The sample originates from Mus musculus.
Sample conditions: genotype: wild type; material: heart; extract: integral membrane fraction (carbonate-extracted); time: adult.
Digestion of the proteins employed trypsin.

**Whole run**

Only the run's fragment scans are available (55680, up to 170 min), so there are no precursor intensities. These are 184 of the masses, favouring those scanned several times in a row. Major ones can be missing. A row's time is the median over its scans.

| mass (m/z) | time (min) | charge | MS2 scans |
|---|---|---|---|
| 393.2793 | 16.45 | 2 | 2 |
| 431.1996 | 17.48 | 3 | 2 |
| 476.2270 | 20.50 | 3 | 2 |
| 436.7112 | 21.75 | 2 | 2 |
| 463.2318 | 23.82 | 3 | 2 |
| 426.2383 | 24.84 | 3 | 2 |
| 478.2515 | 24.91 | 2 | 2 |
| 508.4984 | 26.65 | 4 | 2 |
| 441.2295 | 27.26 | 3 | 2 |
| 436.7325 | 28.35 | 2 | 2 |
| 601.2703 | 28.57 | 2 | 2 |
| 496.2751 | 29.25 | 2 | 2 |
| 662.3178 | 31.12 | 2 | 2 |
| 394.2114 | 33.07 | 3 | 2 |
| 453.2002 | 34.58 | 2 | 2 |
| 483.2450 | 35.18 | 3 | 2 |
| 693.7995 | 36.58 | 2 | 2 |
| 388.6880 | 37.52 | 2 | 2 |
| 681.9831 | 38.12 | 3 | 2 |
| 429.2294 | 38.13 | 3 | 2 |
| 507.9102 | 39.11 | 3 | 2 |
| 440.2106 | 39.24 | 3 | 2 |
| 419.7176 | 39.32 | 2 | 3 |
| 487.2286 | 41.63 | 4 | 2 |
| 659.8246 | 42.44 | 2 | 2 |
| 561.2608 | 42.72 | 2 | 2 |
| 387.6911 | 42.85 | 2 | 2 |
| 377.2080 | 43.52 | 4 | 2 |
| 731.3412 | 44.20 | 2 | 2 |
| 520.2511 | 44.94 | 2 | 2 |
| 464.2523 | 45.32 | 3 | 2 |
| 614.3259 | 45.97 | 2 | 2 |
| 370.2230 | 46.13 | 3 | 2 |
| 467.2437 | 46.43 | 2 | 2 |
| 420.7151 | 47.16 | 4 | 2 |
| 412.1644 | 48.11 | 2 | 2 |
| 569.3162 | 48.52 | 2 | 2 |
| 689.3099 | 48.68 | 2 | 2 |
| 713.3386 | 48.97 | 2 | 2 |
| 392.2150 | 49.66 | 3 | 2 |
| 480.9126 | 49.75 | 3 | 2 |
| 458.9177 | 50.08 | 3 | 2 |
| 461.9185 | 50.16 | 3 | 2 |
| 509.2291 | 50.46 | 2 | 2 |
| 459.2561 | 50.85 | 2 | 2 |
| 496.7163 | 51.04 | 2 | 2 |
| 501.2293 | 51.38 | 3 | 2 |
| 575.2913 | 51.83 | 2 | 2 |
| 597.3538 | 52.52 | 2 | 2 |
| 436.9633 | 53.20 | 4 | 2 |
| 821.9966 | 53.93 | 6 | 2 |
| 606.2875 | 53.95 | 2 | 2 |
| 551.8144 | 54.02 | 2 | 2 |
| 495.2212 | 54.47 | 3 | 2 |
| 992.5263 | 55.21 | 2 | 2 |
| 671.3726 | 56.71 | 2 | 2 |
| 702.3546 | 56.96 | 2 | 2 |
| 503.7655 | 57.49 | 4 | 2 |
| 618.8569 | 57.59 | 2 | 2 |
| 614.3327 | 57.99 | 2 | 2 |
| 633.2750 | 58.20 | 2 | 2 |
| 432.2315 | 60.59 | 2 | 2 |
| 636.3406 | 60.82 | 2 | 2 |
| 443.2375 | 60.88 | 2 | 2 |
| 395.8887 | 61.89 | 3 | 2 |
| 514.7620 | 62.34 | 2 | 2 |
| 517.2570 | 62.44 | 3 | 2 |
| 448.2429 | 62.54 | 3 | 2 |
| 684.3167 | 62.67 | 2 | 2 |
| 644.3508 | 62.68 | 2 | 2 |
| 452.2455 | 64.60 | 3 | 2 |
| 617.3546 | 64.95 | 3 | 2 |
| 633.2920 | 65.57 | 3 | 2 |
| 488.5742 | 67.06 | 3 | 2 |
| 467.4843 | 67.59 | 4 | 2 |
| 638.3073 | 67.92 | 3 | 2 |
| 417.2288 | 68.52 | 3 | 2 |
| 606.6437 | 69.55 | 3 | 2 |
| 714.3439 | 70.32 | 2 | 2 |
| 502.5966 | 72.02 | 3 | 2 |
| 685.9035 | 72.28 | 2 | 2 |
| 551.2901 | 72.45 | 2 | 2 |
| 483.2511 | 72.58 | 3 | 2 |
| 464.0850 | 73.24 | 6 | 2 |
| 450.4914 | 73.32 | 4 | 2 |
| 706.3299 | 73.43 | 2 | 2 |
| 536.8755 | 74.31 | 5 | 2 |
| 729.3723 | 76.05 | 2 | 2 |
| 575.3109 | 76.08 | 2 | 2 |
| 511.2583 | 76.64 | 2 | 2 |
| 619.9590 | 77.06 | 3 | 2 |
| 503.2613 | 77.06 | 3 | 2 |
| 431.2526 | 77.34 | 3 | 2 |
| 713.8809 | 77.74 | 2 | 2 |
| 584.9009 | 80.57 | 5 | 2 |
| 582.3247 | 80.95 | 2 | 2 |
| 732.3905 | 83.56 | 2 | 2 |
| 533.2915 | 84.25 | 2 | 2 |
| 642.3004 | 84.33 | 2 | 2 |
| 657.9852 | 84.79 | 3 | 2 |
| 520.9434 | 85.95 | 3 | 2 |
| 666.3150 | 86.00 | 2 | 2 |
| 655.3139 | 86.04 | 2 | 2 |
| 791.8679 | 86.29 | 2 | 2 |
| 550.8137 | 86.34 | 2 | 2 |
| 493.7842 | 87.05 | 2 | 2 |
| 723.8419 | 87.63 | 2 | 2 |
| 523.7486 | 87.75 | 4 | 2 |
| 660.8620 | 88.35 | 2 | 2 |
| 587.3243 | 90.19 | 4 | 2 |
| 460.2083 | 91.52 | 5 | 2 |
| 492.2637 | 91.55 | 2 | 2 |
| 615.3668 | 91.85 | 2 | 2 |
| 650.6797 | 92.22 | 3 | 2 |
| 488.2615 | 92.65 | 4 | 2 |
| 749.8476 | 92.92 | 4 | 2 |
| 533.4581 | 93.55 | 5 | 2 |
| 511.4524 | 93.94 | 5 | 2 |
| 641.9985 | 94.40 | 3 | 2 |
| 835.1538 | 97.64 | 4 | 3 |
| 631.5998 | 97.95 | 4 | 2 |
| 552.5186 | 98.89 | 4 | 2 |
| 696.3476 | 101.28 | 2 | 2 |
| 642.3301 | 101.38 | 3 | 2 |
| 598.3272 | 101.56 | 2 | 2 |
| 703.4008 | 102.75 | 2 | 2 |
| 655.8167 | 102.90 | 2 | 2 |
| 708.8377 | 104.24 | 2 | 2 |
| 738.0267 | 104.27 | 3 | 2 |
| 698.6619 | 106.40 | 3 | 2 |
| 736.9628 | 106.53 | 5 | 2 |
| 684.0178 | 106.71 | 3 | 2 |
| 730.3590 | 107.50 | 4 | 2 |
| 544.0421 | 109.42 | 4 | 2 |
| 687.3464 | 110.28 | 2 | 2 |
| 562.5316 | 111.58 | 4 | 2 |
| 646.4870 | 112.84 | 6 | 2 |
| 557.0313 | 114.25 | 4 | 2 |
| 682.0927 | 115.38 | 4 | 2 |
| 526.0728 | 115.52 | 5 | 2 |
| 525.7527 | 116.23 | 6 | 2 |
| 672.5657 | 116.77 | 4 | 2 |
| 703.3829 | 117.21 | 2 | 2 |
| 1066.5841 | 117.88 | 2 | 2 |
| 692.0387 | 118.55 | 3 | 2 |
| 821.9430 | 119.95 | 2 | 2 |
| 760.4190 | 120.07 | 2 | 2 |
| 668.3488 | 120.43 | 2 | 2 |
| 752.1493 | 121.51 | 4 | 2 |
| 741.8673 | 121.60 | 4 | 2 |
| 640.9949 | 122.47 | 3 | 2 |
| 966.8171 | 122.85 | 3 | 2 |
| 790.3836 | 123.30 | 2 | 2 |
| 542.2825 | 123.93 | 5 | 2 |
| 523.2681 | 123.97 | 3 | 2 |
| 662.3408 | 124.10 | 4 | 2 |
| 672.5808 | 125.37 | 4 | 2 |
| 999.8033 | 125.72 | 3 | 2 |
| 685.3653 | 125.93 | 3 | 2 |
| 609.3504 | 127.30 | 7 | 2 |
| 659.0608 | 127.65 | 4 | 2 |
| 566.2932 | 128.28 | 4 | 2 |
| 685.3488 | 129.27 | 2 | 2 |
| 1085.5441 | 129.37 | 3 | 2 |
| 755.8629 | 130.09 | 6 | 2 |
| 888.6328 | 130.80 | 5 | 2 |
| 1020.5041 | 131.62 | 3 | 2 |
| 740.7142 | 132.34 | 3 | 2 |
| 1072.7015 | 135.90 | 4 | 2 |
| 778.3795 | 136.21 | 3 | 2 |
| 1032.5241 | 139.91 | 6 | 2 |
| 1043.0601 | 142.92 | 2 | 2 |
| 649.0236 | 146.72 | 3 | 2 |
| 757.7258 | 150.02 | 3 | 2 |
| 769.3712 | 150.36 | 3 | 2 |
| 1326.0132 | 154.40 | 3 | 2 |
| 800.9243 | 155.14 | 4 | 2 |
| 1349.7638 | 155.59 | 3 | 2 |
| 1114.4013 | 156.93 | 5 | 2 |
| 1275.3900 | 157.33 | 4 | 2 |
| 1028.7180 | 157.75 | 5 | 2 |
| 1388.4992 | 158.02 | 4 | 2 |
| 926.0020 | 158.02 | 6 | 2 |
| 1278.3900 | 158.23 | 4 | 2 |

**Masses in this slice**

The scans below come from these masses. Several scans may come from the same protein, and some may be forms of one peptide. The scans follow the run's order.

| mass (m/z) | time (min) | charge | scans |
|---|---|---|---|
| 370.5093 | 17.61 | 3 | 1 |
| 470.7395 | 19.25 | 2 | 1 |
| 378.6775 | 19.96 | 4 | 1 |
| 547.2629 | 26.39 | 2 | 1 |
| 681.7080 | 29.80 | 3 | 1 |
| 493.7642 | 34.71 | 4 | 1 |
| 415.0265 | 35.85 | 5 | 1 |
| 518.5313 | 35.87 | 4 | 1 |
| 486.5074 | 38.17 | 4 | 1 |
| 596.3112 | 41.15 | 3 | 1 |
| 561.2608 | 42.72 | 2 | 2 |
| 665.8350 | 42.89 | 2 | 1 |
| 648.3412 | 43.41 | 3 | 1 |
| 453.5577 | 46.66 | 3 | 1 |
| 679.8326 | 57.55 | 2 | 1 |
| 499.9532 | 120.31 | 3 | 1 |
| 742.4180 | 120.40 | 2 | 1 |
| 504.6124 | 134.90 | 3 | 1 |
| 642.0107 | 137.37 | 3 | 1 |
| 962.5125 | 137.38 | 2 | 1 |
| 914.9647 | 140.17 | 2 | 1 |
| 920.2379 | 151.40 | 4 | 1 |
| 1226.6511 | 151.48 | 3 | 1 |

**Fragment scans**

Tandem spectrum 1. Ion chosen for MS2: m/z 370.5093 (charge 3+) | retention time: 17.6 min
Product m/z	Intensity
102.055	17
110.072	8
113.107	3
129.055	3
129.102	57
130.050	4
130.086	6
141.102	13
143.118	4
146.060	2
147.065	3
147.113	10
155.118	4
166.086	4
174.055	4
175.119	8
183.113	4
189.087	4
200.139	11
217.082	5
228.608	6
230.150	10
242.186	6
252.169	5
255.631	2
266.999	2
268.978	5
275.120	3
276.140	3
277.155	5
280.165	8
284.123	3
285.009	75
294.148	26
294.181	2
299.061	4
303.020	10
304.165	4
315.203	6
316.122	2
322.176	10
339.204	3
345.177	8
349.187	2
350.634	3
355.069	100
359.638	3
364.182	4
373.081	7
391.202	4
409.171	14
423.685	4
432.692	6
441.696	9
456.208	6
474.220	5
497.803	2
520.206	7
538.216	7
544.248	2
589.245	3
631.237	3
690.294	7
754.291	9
Peak annotations:
y1	147.113
y2	294.148
y3	409.171
y4	538.216
y6	754.291
y7^2	441.696
y1-H2O	129.102
y1-NH3	130.086
y2-CH4SO	230.150
y3-CH4SO	345.177
y4-CH4SO	474.220
y4-H2O	520.206
y6-CH4SO	690.294
y7-H2O^2	432.692
b3-NH3	339.204
a2	200.139
imm(E)	102.055
Call: NLKSEEDM[Oxidation]K
How sure: 0.99

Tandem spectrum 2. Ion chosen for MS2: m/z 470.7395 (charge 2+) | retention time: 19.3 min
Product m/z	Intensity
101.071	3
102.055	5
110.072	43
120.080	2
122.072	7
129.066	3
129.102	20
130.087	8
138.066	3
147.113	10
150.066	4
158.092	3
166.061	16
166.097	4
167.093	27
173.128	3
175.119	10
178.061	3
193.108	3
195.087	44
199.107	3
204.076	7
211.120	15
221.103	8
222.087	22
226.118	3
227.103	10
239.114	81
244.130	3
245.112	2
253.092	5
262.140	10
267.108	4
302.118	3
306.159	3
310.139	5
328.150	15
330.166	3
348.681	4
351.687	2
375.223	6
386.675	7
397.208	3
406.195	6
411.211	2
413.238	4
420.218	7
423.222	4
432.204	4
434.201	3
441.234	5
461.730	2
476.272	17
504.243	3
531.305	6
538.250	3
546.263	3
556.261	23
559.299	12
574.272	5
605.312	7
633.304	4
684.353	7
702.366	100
Peak annotations:
y1	147.113
y2	262.140
y3	375.223
y4	476.272
y5	605.312
y6	702.366
y6^2	351.687
y7^2	420.218
b2	239.114
y1-H2O	129.102
y1-NH3	130.087
y2-H2O	244.130
y2-NH3	245.112
y6-H2O	684.353
y7-H2O^2	411.211
b2-H2O	221.103
a2	211.120
precursor-H2O^2	461.730
int. PE-CO	199.107
int. PE	227.103
int. PET-H2O	310.139
int. PET	328.150
int. TLD	330.166
int. PETL	441.234
int. PETLD	556.261
imm(E)	102.055
imm(H)	110.072
Call: THPETLDK
How sure: 0.99

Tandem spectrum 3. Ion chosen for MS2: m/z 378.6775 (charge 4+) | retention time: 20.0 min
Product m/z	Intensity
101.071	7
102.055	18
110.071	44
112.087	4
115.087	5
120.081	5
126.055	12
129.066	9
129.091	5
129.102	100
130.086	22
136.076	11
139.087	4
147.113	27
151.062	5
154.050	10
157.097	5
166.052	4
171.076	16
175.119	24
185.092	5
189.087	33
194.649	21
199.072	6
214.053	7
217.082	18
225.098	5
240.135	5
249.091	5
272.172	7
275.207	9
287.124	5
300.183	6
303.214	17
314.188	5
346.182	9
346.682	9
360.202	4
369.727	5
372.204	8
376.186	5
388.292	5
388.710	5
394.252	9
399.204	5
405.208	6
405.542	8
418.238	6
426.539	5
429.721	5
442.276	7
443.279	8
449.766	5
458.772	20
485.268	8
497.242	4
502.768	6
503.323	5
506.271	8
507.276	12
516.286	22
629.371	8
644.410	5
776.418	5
Peak annotations:
y1	147.113
y2	275.207
y3	388.292
y3^2	194.649
y4	503.323
y6^2	360.202
y7	776.418
y7^2	388.710
b2	217.082
y1-H2O	129.102
y1-NH3	130.086
b2-H2O	199.072
a2	189.087
imm(E)	102.055
Call: SEEDM[Oxidation]KGSEDLKK
How sure: 0.99

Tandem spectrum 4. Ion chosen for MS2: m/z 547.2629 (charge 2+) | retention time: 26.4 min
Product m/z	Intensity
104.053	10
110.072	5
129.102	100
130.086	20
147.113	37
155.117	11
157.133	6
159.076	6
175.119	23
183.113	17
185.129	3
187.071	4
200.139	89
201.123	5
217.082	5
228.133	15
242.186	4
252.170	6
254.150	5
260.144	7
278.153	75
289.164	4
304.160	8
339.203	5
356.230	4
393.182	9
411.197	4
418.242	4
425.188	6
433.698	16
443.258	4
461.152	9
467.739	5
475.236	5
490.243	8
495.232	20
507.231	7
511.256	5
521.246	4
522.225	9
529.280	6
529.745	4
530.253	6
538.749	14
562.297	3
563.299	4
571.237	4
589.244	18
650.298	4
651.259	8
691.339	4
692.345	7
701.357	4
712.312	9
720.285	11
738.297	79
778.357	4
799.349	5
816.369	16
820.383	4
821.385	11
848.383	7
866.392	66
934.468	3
Relative to scan 1, this peptide measures about 15.99 Da lighter. The peaks in common include that scan's y1. Shifted by that mass, divided by the ion's charge: scan 1's y2 to 278.153, y3 to 393.182, y4 to 522.225, y6 to 738.297, y7^2 to 433.698.
Peak annotations:
y1	147.113
y2	278.153
y3	393.182
y4	522.225
y5	651.259
y6	738.297
y7	866.392
y7^2	433.698
y8^2	490.243
b2	228.133
b3	356.230
b4	443.258
b6	701.357
b7	816.369
y1-H2O	129.102
y1-NH3	130.086
y2-H2O	260.144
y6-H2O	720.285
y7-H2O	848.383
y7-NH3^2	425.188
b3-NH3	339.203
b7-NH3	799.349
a2	200.139
precursor-NH3^2	538.749
int. SE	217.082
int. LK	242.186
int. SEED	461.152
imm(M)	104.053
Call: NLKSEEDMK
How sure: 0.99

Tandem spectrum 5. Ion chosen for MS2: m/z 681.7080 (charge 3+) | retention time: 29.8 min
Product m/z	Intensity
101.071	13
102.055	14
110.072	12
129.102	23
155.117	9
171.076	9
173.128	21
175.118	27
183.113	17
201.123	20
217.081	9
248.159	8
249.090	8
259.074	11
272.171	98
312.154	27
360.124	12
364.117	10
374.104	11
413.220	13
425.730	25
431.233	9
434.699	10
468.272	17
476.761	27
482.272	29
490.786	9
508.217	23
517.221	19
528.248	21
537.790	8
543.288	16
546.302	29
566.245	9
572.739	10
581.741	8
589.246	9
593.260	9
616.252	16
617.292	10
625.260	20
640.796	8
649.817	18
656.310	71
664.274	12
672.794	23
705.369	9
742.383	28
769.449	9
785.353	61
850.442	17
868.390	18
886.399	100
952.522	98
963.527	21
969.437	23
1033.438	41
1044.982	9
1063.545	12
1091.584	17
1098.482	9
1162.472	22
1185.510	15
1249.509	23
Peak annotations:
y2	248.159
y5	543.288
y7	742.383
y9	952.522
y9^2	476.761
b2^2	129.102
b8	850.442
b8^2	425.730
b9	963.527
b9^2	482.272
b10	1091.584
b10^2	546.302
y10-NH3	1063.545
b10-NH3^2	537.790
imm(Q)	101.071
imm(E)	102.055
imm(H)	110.072
Call: KKGQHAAEIQPLAQSHATK
How sure: 0.90

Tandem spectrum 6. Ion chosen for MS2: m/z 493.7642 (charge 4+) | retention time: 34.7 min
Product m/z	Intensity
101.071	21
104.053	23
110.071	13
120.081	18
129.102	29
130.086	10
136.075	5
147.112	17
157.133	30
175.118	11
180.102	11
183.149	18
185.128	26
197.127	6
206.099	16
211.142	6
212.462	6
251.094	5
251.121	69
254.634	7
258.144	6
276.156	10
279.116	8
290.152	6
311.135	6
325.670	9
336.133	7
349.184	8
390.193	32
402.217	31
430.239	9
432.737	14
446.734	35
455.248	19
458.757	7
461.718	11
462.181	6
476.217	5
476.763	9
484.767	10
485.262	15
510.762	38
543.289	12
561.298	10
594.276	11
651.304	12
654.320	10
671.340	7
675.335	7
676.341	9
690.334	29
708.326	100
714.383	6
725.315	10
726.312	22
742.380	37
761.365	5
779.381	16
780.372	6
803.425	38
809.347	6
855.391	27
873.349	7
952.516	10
Peak annotations:
y1	147.112
y5	543.289
y6	671.340
y7	742.380
y9	952.516
y9^2	476.763
b4^2	254.634
b5^2	290.152
b6^2	325.670
b7	779.381
b7^2	390.193
b8^2	446.734
b9^2	510.762
y1-H2O	129.102
y1-NH3	130.086
y6-NH3	654.320
b7-H2O	761.365
imm(Q)	101.071
imm(H)	110.071
Call: KGQH[Carbamidomethyl]AAEIQPLAQSHATK
How sure: 0.40
Alternatives: K[Carbamidomethyl]GQHAAEIQPLAQSHATK, probability 0.30; anything else, probability 0.30
The peaks do not settle the modification site.

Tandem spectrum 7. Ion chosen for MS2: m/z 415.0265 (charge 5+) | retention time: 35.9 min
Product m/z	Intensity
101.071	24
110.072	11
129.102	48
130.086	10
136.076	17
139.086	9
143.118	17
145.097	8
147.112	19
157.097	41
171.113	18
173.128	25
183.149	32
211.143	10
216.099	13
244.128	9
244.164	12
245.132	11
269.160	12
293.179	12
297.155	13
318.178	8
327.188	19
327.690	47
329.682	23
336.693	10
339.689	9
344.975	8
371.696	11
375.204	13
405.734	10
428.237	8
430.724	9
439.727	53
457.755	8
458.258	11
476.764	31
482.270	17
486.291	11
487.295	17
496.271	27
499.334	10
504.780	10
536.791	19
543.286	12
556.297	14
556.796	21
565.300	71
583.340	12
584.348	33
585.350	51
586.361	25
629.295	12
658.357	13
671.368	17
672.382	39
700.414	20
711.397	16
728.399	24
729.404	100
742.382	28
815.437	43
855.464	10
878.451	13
Peak annotations:
y1	147.112
y5	543.286
y7	742.382
y7^2	371.696
y8	855.464
y8^2	428.237
y9^2	476.764
y9^3	318.178
b1	157.097
b6^2	339.689
b7^2	375.204
b8	878.451
b8^2	439.727
b9^2	496.271
y1-NH3	130.086
b8-H2O^2	430.724
a1	129.102
imm(Q)	101.071
imm(H)	110.072
Call: [Formyl]-KKGQHAAEIQPLAQSHATK
How sure: 0.50
Alternatives: K[Formyl]KGQHAAEIQPLAQSHATK, probability 0.35; anything else, probability 0.15
The peaks do not settle the modification site.

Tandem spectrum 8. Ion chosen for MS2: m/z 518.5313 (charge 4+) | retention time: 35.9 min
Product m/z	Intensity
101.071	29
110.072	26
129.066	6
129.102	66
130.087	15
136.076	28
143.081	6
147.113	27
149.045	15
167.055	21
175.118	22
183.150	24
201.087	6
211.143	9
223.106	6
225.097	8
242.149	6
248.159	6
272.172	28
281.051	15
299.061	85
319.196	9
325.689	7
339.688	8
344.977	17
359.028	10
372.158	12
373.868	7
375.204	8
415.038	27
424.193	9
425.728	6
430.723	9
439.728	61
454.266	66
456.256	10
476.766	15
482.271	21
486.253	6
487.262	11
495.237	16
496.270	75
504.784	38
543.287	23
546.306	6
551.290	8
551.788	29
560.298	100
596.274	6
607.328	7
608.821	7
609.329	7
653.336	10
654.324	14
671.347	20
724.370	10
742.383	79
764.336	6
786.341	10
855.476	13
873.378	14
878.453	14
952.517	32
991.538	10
Relative to scan 5, the neutral mass is about 27.99 Da heavier. Recurring here: that scan's y2, y5, y7, y9 and y9^2. Shifted by that mass, divided by the ion's charge: that scan's b8 to 878.453, b8^2 to 439.728, b9 to 991.538, b9^2 to 496.270, b10^2 to 560.298.
Peak annotations:
y1	147.113
y2	248.159
y3	319.196
y4	456.256
y5	543.287
y6	671.347
y7	742.383
y8	855.476
y9	952.517
y9^2	476.766
b5	607.328
b6^2	339.688
b7^2	375.204
b8	878.453
b8^2	439.728
b9	991.538
b9^2	496.270
b10^2	560.298
b10^3	373.868
b11^2	608.821
y1-NH3	130.087
y6-H2O	653.336
y6-NH3	654.324
y7-H2O	724.370
b8-H2O^2	430.723
b9-H2O^2	487.262
b10-H2O^2	551.290
b10-NH3^2	551.788
a1	129.102
int. AA	143.081
int. PL-CO	183.150
int. AE	201.087
int. PL	211.143
int. SH	225.097
int. IQ	242.149
int. AQSH	424.193
imm(Q)	101.071
imm(H)	110.072
Call: [Formyl]-KKGQHAAEIQPLAQSHATK
How sure: 0.55
Alternatives: K[Formyl]KGQHAAEIQPLAQSHATK, probability 0.25; KK[Formyl]GQHAAEIQPLAQSHATK, probability 0.10
The peaks do not settle the modification site.

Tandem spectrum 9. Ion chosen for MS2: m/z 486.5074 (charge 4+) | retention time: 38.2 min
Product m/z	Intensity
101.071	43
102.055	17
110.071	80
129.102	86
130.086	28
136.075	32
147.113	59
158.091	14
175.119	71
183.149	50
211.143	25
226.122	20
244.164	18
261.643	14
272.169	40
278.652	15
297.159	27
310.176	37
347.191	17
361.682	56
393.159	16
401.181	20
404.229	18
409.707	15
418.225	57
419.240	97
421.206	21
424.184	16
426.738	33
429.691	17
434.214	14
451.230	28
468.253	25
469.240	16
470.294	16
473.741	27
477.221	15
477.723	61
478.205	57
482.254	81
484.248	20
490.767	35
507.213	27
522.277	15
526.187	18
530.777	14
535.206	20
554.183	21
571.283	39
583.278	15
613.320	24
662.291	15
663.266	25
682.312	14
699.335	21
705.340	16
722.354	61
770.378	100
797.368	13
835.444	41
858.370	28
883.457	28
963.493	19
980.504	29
Peak annotations:
y1	147.113
y3	347.191
y4	484.248
y5	571.283
y6	699.335
y7	770.378
y8	883.457
y9	980.504
y9^2	490.767
b4^2	226.122
b5	522.277
b5^2	261.643
b6^2	297.159
b7	722.354
b7^2	361.682
b8	835.444
b8^2	418.225
b9	963.493
b9^2	482.254
b10^2	530.777
y1-H2O	129.102
y1-NH3	130.086
y6-NH3	682.312
b4-NH3	434.214
b7-NH3	705.340
b8-NH3^2	409.707
b9-NH3^2	473.741
int. PL-CO	183.149
int. PL	211.143
imm(Q)	101.071
imm(E)	102.055
imm(H)	110.071
Call: KGQHAAEIQPLAQSHAT[Formyl]K
How sure: 0.85
Alternatives: anything else, probability 0.15

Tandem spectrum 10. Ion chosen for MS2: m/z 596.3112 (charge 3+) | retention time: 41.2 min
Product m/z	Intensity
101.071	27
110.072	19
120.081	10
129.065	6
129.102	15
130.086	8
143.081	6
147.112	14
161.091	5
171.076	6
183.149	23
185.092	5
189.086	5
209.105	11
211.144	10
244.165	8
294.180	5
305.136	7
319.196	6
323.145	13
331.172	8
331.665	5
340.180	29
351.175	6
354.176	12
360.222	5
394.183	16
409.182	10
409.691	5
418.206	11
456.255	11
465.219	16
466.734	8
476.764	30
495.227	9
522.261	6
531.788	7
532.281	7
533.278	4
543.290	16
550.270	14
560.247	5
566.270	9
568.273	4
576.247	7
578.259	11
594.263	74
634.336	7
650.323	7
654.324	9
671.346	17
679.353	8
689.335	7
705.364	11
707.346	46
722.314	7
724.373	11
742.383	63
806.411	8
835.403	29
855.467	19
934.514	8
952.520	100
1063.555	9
Against scan 5, the neutral mass is about 256.19 Da lighter. Recurring here: that scan's y5, y7, y9 and y9^2. Moved by the same mass, divided by the ion's charge: that scan's b8 to 594.263 (b6 here), b9 to 707.346 (b7 here), b9^2 to 354.176 (b7^2 here), b10 to 835.403 (b8 here), b10^2 to 418.206 (b8^2 here).
Peak annotations:
y1	147.112
y3	319.196
y4	456.255
y5	543.290
y6	671.346
y7	742.383
y8	855.467
y9	952.520
y9^2	476.764
b3	323.145
b4	394.183
b5	465.219
b6	594.263
b7	707.346
b7^2	354.176
b8	835.403
b8^2	418.206
b9^2	466.734
y1-H2O	129.102
y1-NH3	130.086
y6-NH3	654.324
y7-H2O	724.373
y9-H2O	934.514
y10-NH3	1063.555
y10-H2O^2	531.788
y10-NH3^2	532.281
b3-H2O	305.136
b6-H2O	576.247
b7-H2O	689.335
b8-NH3^2	409.691
a6	566.270
a7	679.353
int. AA	143.081
int. PL-CO	183.149
int. HA	209.105
int. PL	211.144
int. HAAE	409.182
imm(Q)	101.071
imm(H)	110.072
Call: GQHAAEIQPLAQSHATK
How sure: 0.99

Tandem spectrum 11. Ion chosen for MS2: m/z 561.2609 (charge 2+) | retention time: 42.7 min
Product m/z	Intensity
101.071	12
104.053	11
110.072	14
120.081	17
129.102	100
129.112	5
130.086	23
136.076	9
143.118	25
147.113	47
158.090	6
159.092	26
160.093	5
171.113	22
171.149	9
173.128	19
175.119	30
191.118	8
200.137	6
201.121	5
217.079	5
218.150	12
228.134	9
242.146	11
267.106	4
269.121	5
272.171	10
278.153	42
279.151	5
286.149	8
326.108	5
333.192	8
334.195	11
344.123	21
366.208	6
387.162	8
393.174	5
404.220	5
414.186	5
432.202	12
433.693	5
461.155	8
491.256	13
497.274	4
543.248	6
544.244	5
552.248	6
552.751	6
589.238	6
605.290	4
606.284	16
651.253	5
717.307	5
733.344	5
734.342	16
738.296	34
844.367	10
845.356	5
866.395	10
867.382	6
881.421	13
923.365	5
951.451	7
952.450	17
Relative to scan 4, this peptide measures about 28.00 Da heavier. Shared peaks include that scan's y1, y2, y3, y5, y6, y7 and y7^2. Shifted by that mass: that scan's b7 to 844.367.
Peak annotations:
y1	147.113
y2	278.153
y3	393.174
y5	651.253
y6	738.296
y7	866.395
y7^2	433.693
b7	844.367
y1-H2O	129.102
y1-NH3	130.086
b3-H2O	366.208
a2	228.134
precursor-H2O^2	552.248
precursor-NH3^2	552.751
imm(M)	104.053
Call: [Formyl]-NLKSEEDMK
How sure: 0.90

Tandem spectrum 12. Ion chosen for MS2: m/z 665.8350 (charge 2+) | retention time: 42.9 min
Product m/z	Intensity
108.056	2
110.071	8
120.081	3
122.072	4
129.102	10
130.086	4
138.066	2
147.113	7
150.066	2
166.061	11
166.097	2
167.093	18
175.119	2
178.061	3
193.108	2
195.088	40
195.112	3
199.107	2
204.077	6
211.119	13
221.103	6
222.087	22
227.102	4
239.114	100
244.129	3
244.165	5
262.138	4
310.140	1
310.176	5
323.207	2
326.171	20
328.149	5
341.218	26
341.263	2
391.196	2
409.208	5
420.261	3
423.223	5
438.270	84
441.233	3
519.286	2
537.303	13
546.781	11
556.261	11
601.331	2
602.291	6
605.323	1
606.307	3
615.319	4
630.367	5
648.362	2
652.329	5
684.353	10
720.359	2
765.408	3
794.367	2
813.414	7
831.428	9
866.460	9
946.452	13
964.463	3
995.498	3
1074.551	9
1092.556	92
Compared with scan 2, this peptide measures about 390.19 Da heavier. Shared peaks include that scan's b2, y1 and y2. Moved by the same mass, divided by the ion's charge: scan 2's y3 to 765.408 (y6 here), y4 to 866.460 (y7 here), y5 to 995.498 (y8 here), y6 to 1092.556 (y9 here), y6^2 to 546.781 (y9^2 here).
Peak annotations:
y1	147.113
y2	262.138
y3	409.208
y4	537.303
y5	652.329
y6	765.408
y7	866.460
y8	995.498
y9	1092.556
y9^2	546.781
b2	239.114
b7	794.367
y1-H2O	129.102
y1-NH3	130.086
y2-H2O	244.129
y3-H2O	391.196
y4-H2O	519.286
y9-H2O	1074.551
y10-H2O^2	606.307
b2-H2O	221.103
a2	211.119
int. PE-CO	199.107
int. PE	227.102
int. PET-H2O	310.140
int. PET	328.149
int. PETL	441.233
int. PETLD	556.261
int. PETLDK	684.353
imm(H)	110.071
imm(F)	120.081
Call: THPETLDKFDK
How sure: 0.99

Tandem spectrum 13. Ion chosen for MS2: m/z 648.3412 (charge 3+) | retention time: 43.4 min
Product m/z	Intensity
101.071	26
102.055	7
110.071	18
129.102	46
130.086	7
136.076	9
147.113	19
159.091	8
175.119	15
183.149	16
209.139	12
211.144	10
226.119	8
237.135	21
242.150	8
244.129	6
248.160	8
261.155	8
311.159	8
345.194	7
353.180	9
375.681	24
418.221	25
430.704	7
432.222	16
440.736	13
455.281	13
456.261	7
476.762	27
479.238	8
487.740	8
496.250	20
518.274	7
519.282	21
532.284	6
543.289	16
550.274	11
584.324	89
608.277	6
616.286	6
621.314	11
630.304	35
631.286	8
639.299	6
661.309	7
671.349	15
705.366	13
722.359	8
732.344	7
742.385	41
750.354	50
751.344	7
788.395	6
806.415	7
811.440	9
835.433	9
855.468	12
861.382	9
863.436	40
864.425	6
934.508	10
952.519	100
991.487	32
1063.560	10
Peak annotations:
y1	147.113
y2	248.160
y4	456.261
y5	543.289
y6	671.349
y7	742.385
y8	855.468
y9	952.519
y9^2	476.762
b4	479.238
b5	550.274
b6	621.314
b6^2	311.159
b7	750.354
b7^2	375.681
b8	863.436
b8^2	432.222
b9	991.487
b9^2	496.250
y1-NH3	130.086
y9-H2O	934.508
y10-NH3	1063.560
y10-NH3^2	532.284
b7-H2O	732.344
b9-NH3^2	487.740
a1	129.102
a7	722.359
int. PL-CO	183.149
int. PL	211.144
int. QP	226.119
int. IQ	242.150
imm(Q)	101.071
imm(E)	102.055
imm(H)	110.071
Call: [Formyl]-KGQHAAEIQPLAQSHATK
How sure: 0.50
Alternatives: K[Formyl]GQHAAEIQPLAQSHATK, probability 0.15; anything else, probability 0.35
The peaks do not settle the modification site.

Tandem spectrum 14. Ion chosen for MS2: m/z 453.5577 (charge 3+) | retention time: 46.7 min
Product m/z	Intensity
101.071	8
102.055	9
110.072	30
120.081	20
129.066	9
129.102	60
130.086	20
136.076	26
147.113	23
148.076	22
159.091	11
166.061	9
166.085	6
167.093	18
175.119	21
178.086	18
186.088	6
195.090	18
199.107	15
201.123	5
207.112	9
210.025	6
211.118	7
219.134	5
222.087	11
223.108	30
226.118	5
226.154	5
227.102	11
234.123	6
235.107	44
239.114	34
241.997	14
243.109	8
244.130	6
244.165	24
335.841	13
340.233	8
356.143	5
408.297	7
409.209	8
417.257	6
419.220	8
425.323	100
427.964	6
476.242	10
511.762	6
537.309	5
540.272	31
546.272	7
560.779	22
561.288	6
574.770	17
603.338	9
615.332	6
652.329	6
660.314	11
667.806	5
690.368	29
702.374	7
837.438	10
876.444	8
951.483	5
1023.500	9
Against scan 12, this peptide measures about 28.00 Da heavier. The peaks in common include scan 12's b2, y1, y3, y4 and y5. Moved by the same mass, divided by the ion's charge: scan 12's y8 to 1023.500, y9^2 to 560.779.
Peak annotations:
y1	147.113
y3	409.209
y4	537.309
y5	652.329
y8	1023.500
y9^2	560.779
b2	239.114
y1-H2O	129.102
y1-NH3	130.086
y2-H2O	244.130
y7-H2O	876.444
a2	211.118
int. PET[Formyl]	356.143
imm(E)	102.055
imm(H)	110.072
imm(F)	120.081
Call: THPET[Formyl]LDKFDK
How sure: 0.85
Alternatives: anything else, probability 0.15

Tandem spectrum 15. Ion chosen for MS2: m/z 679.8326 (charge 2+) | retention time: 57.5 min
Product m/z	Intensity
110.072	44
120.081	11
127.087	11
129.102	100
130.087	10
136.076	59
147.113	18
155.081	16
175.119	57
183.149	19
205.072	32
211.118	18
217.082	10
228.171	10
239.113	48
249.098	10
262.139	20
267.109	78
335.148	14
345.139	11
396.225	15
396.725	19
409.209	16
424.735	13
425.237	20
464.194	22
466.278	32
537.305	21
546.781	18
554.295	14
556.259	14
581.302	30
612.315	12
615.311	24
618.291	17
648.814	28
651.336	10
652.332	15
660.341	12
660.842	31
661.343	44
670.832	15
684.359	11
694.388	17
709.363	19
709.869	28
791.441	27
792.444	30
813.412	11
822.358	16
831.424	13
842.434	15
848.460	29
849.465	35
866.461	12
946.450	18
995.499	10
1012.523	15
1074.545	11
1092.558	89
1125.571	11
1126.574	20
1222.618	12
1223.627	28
Same neutral mass as scan 14, at another charge, but 11 min later. A modification may sit on another residue here, which would move the fragments between the two sites. The peaks in common include scan 14's y1, y3, y4 and y5.
Peak annotations:
y1	147.113
y2	262.139
y3	409.209
y4	537.305
y5	652.332
y7	866.461
y8	995.499
y9	1092.558
y9^2	546.781
y10^2	615.311
b2	267.109
b7	822.358
y1-H2O	129.102
y1-NH3	130.087
y9-H2O	1074.545
b2-H2O	249.098
a2	239.113
precursor-H2O^2	670.832
int. PETLD	556.259
int. PETLDK	684.359
imm(H)	110.072
imm(F)	120.081
Call: [Formyl]-THPETLDKFDK
How sure: 0.55
Alternatives: T[Formyl]HPETLDKFDK, probability 0.35
The peaks do not settle the modification site.

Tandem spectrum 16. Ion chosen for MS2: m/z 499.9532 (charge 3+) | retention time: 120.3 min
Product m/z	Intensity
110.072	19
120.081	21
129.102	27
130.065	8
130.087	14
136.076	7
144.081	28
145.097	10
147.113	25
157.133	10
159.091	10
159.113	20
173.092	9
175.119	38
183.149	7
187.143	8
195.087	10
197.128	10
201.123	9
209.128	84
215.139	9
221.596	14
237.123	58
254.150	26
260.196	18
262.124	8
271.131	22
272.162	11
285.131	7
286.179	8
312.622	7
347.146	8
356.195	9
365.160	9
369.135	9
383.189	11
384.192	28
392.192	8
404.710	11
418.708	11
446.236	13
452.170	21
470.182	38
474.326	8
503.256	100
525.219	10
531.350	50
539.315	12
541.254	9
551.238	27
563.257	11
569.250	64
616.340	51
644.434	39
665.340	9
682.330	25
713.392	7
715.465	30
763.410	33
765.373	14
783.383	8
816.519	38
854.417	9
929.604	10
Peak annotations:
y1	147.113
y2	260.196
y3^2	187.143
y4	474.326
y5	531.350
y6	644.434
y7	715.465
y8	816.519
y9	929.604
b2	195.087
b3	369.135
b4	470.182
b5	569.250
b5^2	285.131
b6	682.330
b7	783.383
b7^2	392.192
b8	854.417
y1-H2O	129.102
y1-NH3	130.087
b4-H2O	452.170
b5-H2O	551.238
b7-H2O	765.373
b7-H2O^2	383.189
b8-H2O^2	418.708
a5	541.254
int. LGT-H2O	254.150
int. LGT	272.162
int. LTA	286.179
imm(H)	110.072
Call: HGC[Propionamide]TVLTALGTILK
How sure: 0.90

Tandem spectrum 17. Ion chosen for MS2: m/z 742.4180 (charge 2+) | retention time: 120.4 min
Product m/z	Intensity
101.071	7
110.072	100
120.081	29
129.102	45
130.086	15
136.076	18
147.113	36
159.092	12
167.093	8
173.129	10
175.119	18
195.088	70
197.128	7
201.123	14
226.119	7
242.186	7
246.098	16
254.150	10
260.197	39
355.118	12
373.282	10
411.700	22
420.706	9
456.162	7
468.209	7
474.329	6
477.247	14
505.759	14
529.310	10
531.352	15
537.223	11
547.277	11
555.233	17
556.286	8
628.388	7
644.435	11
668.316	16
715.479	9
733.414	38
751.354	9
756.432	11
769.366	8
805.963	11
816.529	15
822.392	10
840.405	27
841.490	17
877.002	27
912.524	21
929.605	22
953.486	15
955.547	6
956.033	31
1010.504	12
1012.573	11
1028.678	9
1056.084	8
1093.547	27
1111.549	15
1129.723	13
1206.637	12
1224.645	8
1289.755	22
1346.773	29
Compared with scan 16, the neutral mass is about 14.02 Da lighter. Shared peaks include that scan's y1, y2, y4, y5, y6, y7, y8 and y9. Moved by the same mass: scan 16's b3 to 355.118, b4 to 456.162, b5 to 555.233, b6 to 668.316, b7 to 769.366.
Peak annotations:
y1	147.113
y2	260.197
y3	373.282
y4	474.329
y5	531.352
y6	644.435
y7	715.479
y8	816.529
y9	929.605
y10	1028.678
y11	1129.723
y12	1289.755
y13	1346.773
b2	195.088
b3	355.118
b4	456.162
b5	555.233
b6	668.316
b7	769.366
b8	840.405
b8^2	420.706
b9	953.486
b9^2	477.247
b10	1010.504
b10^2	505.759
b11	1111.549
b11^2	556.286
b12	1224.645
y1-H2O	129.102
y1-NH3	130.086
y2-H2O	242.186
b5-H2O	537.223
b7-H2O	751.354
b8-H2O	822.392
b8-H2O^2	411.700
b11-H2O	1093.547
b11-H2O^2	547.277
b12-H2O	1206.637
a2	167.093
precursor-H2O^2	733.414
int. TV-CO	173.129
int. TV	201.123
imm(H)	110.072
Call: HGC[Carbamidomethyl]TVLTALGTILK
How sure: 0.99

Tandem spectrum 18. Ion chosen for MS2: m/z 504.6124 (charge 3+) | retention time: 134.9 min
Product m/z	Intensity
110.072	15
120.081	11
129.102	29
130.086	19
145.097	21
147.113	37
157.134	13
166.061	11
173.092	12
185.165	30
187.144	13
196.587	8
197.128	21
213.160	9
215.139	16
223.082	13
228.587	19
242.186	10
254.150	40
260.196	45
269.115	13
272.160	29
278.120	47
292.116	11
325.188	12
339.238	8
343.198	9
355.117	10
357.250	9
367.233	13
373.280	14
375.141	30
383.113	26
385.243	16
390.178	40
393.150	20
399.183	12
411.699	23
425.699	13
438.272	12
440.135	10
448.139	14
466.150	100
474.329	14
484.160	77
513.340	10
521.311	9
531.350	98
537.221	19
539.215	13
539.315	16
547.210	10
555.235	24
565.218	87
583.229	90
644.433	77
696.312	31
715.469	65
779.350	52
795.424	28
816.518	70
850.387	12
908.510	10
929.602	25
Against scan 17, the neutral mass is about 27.99 Da heavier. Recurring here: that scan's y2, y3, y4, y5, y6, y7, y8 and y9. Moved by the same mass: scan 17's b2 to 223.082, b3 to 383.113, b4 to 484.160, b5 to 583.229, b6 to 696.312.
Peak annotations:
y1	147.113
y2	260.196
y3	373.280
y3^2	187.144
y4	474.329
y5	531.350
y6	644.433
y7	715.469
y8	816.518
y9	929.602
b1	166.061
b2	223.082
b3	383.113
b4	484.160
b5	583.229
b5^2	292.116
b6	696.312
b7^2	399.183
y1-H2O	129.102
y1-NH3	130.086
y2-H2O	242.186
y5-H2O	513.340
b4-H2O	466.150
b5-H2O	565.218
b7-H2O	779.350
b7-H2O^2	390.178
b8-H2O	850.387
b8-H2O^2	425.699
a3	355.117
a5	555.235
int. TA-CO	145.097
int. TA	173.092
int. VL-CO	185.165
int. LT-H2O	197.128
int. VL	213.160
int. LT	215.139
int. LGT-H2O	254.150
int. LGT	272.160
int. TALG	343.198
int. VLTA	385.243
imm(H)	110.072
Call: [Formyl]-HGC[Carbamidomethyl]TVLTALGTILK
How sure: 0.80
Alternatives: anything else, probability 0.20

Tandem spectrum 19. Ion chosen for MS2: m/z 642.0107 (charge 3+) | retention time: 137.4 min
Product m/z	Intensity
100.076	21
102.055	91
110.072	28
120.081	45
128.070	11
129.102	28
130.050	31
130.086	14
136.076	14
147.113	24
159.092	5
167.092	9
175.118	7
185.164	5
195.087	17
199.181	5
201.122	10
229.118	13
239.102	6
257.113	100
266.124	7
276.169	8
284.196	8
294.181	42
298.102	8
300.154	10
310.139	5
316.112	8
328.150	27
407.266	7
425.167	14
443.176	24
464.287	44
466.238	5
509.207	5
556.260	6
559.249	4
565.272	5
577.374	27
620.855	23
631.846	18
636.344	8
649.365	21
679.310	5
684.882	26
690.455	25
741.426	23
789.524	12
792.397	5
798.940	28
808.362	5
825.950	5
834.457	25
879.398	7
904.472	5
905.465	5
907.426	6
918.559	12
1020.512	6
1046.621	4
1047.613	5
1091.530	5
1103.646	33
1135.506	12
Peak annotations:
y1	147.113
y2	294.181
y3	407.266
y4	464.287
y5	577.374
y6	690.455
y7	789.524
y8	918.559
y9	1046.621
y10	1103.646
y11^2	620.855
y12^2	649.365
y13^2	684.882
y14^2	741.426
y15^2	798.940
y16^2	834.457
b1	128.070
b2	257.113
b3	328.150
b4	443.176
b5	556.260
b11	1135.506
y1-H2O	129.102
y1-NH3	130.086
y2-H2O	276.169
y16-NH3^2	825.950
b2-H2O	239.102
b3-H2O	310.139
b4-H2O	425.167
b11-H2O^2	559.249
a1	100.076
a2	229.118
a3	300.154
int. GH-CO	167.092
int. GH	195.087
int. AGH	266.124
int. LIG	284.196
int. EAD-H2O	298.102
int. EAD	316.112
imm(E)	102.055
imm(H)	110.072
imm(F)	120.081
Call: [Formyl]-VEADLAGHGQEVLIGLFK
How sure: 0.75
Alternatives: anything else, probability 0.25

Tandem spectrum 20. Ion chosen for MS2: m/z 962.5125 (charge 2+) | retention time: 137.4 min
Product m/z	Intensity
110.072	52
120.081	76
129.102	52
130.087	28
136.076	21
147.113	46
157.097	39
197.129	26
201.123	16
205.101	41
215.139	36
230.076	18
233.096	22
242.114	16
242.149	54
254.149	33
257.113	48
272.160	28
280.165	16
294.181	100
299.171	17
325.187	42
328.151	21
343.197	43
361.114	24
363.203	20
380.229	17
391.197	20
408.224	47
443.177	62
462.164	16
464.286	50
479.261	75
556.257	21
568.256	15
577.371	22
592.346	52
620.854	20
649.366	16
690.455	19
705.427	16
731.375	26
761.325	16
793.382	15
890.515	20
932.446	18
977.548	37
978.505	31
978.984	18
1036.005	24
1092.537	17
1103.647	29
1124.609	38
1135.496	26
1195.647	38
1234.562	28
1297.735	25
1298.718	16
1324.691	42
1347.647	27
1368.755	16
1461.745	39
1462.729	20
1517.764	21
Peak annotations:
y1	147.113
y2	294.181
y4	464.286
y5	577.371
y6	690.455
y10	1103.647
y11^2	620.854
y12	1297.735
y12^2	649.366
y13	1368.755
b2	257.113
b3	328.151
b4	443.177
b5	556.257
b11	1135.496
b11^2	568.256
b12	1234.562
b13	1347.647
b15	1517.764
y1-H2O	129.102
y1-NH3	130.087
int. LAG	242.149
imm(H)	110.072
imm(F)	120.081
Call: [Formyl]-VEADLAGHGQEVLIGLFK
How sure: 0.80
Alternatives: anything else, probability 0.20

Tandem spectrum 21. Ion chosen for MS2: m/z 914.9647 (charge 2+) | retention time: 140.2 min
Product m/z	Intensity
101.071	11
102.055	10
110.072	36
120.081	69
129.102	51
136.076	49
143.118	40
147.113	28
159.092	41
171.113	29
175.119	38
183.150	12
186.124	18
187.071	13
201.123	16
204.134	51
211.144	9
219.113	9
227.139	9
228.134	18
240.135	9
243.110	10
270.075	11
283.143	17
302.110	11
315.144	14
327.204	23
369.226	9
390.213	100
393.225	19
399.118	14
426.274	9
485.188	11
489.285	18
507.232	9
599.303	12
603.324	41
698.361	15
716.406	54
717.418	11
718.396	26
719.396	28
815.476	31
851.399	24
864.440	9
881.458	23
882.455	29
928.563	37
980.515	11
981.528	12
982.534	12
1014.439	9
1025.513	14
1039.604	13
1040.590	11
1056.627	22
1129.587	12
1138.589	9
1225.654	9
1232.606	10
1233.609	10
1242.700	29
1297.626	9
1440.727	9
Peak annotations:
y1	147.113
y2	204.134
y3	390.213
y4	489.285
y5	603.324
y6	716.406
y7	815.476
y8	928.563
y9	1056.627
y10	1242.700
b2	171.113
b9	1014.439
y1-H2O	129.102
y2-H2O	186.124
y9-NH3	1039.604
y10-NH3	1225.654
a2	143.118
int. VLN	327.204
imm(Q)	101.071
imm(E)	102.055
imm(W)	159.092
Call: GLS[Formyl]DGEWQLVLNVWGK
How sure: 0.60
Alternatives: [Formyl]-GLSDGEWQLVLNVWGK, probability 0.05; anything else, probability 0.35
The peaks do not settle the modification site.

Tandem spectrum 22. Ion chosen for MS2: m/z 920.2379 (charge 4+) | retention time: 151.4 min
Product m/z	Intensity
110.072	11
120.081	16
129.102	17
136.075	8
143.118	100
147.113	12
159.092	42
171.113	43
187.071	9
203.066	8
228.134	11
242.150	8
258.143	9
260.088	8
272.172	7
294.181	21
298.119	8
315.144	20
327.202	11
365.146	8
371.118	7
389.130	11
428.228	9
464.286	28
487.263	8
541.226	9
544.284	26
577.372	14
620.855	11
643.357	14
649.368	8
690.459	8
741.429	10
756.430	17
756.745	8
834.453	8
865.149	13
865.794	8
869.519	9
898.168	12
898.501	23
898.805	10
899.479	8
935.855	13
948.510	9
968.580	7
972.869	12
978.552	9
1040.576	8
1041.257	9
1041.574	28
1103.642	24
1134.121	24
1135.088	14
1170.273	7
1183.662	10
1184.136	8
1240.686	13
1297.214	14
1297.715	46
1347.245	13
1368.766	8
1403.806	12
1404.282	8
Peak annotations:
y1	147.113
y2	294.181
y4	464.286
y5	577.372
y6	690.459
y10	1103.642
y11	1240.686
y11^2	620.855
y12	1297.715
y12^2	649.368
y13	1368.766
y14^2	741.429
y16^2	834.453
y18^2	948.510
y21^2	1134.121
y22^2	1183.662
y24^2	1297.214
y24^3	865.149
y25^3	898.168
y26^3	935.855
y27^3	978.552
y28^3	1040.576
b2	171.113
b3	258.143
y1-H2O	129.102
b6-H2O	541.226
a2	143.118
int. GE	187.071
int. SD	203.066
int. LN	228.134
int. QL	242.150
int. SDG	260.088
int. WQ	315.144
int. VLN	327.202
int. SDGE	389.130
int. WQL	428.228
imm(H)	110.072
imm(F)	120.081
imm(W)	159.092
y25^3 M+1	898.501
Call: GLSDGEWQLVLNVWGKVEADLAGHGQEVLIGLFK
How sure: 0.99
Probable co-eluting peptide: SNYLLNTTIAGVEEADVVLLVGTNPR (3+), giving y2 272.172, b3 365.146, y4 487.263, y5 544.284, y8 869.519

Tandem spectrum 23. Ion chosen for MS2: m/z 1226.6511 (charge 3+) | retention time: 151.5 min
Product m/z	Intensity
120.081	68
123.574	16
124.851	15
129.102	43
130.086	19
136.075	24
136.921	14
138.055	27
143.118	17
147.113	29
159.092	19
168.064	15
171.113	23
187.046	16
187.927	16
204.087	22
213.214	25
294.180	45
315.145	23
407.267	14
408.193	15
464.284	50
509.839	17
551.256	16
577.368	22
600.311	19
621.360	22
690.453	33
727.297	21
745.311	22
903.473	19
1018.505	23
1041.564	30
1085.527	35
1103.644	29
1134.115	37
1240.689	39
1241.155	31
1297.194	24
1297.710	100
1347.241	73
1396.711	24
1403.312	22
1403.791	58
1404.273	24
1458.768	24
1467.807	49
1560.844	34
Same neutral mass as scan 22, in a different charge state and at about the same time. Shared peaks include that scan's y4, y5, y6, y10, y11, y12, y21^2 and y24^2.
Peak annotations:
y1	147.113
y2	294.180
y3	407.267
y4	464.284
y5	577.368
y6	690.453
y10	1103.644
y11	1240.689
y12	1297.710
y21^2	1134.115
y24^2	1297.194
y26^2	1403.312
b2	171.113
b7	745.311
b10	1085.527
y1-H2O	129.102
y1-NH3	130.086
b7-H2O	727.297
a2	143.118
int. WQ	315.145
imm(F)	120.081
imm(W)	159.092
Call: GLSDGEWQLVLNVWGKVEADLAGHGQEVLIGLFK
How sure: 0.90

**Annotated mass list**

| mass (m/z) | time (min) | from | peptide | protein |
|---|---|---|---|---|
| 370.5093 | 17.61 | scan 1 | NLKSEEDM[Oxidation]K | Mb |
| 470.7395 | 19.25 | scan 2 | THPETLDK | Mb |
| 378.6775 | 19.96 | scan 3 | SEEDM[Oxidation]KGSEDLKK | Mb |
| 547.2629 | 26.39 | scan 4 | NLKSEEDMK | Mb |
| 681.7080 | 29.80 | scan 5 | KKGQHAAEIQPLAQSHATK | Mb |
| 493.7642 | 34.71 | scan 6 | KGQH[Carbamidomethyl]AAEIQPLAQSHATK (only a guess) | Mb, if the peptide is right |
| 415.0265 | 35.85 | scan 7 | [Formyl]-KKGQHAAEIQPLAQSHATK (only a guess) | Mb, if the peptide is right |
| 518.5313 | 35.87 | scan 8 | [Formyl]-KKGQHAAEIQPLAQSHATK (site uncertain) | Mb |
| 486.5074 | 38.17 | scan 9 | KGQHAAEIQPLAQSHAT[Formyl]K | Mb |
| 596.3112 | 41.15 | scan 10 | GQHAAEIQPLAQSHATK | Mb |
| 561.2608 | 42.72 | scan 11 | [Formyl]-NLKSEEDMK | Mb |
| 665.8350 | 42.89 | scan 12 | THPETLDKFDK | Mb |
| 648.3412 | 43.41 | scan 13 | [Formyl]-KGQHAAEIQPLAQSHATK (only a guess) | Mb, if the peptide is right |
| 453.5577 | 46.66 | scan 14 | THPET[Formyl]LDKFDK | Mb |
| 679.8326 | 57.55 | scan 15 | [Formyl]-THPETLDKFDK (site uncertain) | Mb |
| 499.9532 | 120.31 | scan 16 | HGC[Propionamide]TVLTALGTILK | Mb |
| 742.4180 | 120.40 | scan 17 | HGC[Carbamidomethyl]TVLTALGTILK | Mb |
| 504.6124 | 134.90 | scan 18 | [Formyl]-HGC[Carbamidomethyl]TVLTALGTILK (uncertain) | Mb, if the peptide is right |
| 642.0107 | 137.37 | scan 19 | [Formyl]-VEADLAGHGQEVLIGLFK (uncertain) | Mb, if the peptide is right |
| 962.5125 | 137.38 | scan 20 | [Formyl]-VEADLAGHGQEVLIGLFK (uncertain) | Mb, if the peptide is right |
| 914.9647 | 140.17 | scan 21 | GLS[Formyl]DGEWQLVLNVWGK (uncertain) | Mb, if the peptide is right |
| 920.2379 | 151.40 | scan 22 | GLSDGEWQLVLNVWGKVEADLAGHGQEVLIGLFK | Mb |
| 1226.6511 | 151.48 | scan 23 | GLSDGEWQLVLNVWGKVEADLAGHGQEVLIGLFK | Mb |

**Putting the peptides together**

- Scans 1, 2, 3, 4, 5, 8, 9, 10, 11, 12, 14, 15, 16, 17, 22 and 23: 9 peptides of Myoglobin (Mb, P04247). These scans cover residues 2-46 and 49-97 of its 154 residues. Scans 6, 7, 13, 18, 19, 20 and 21 may belong here too.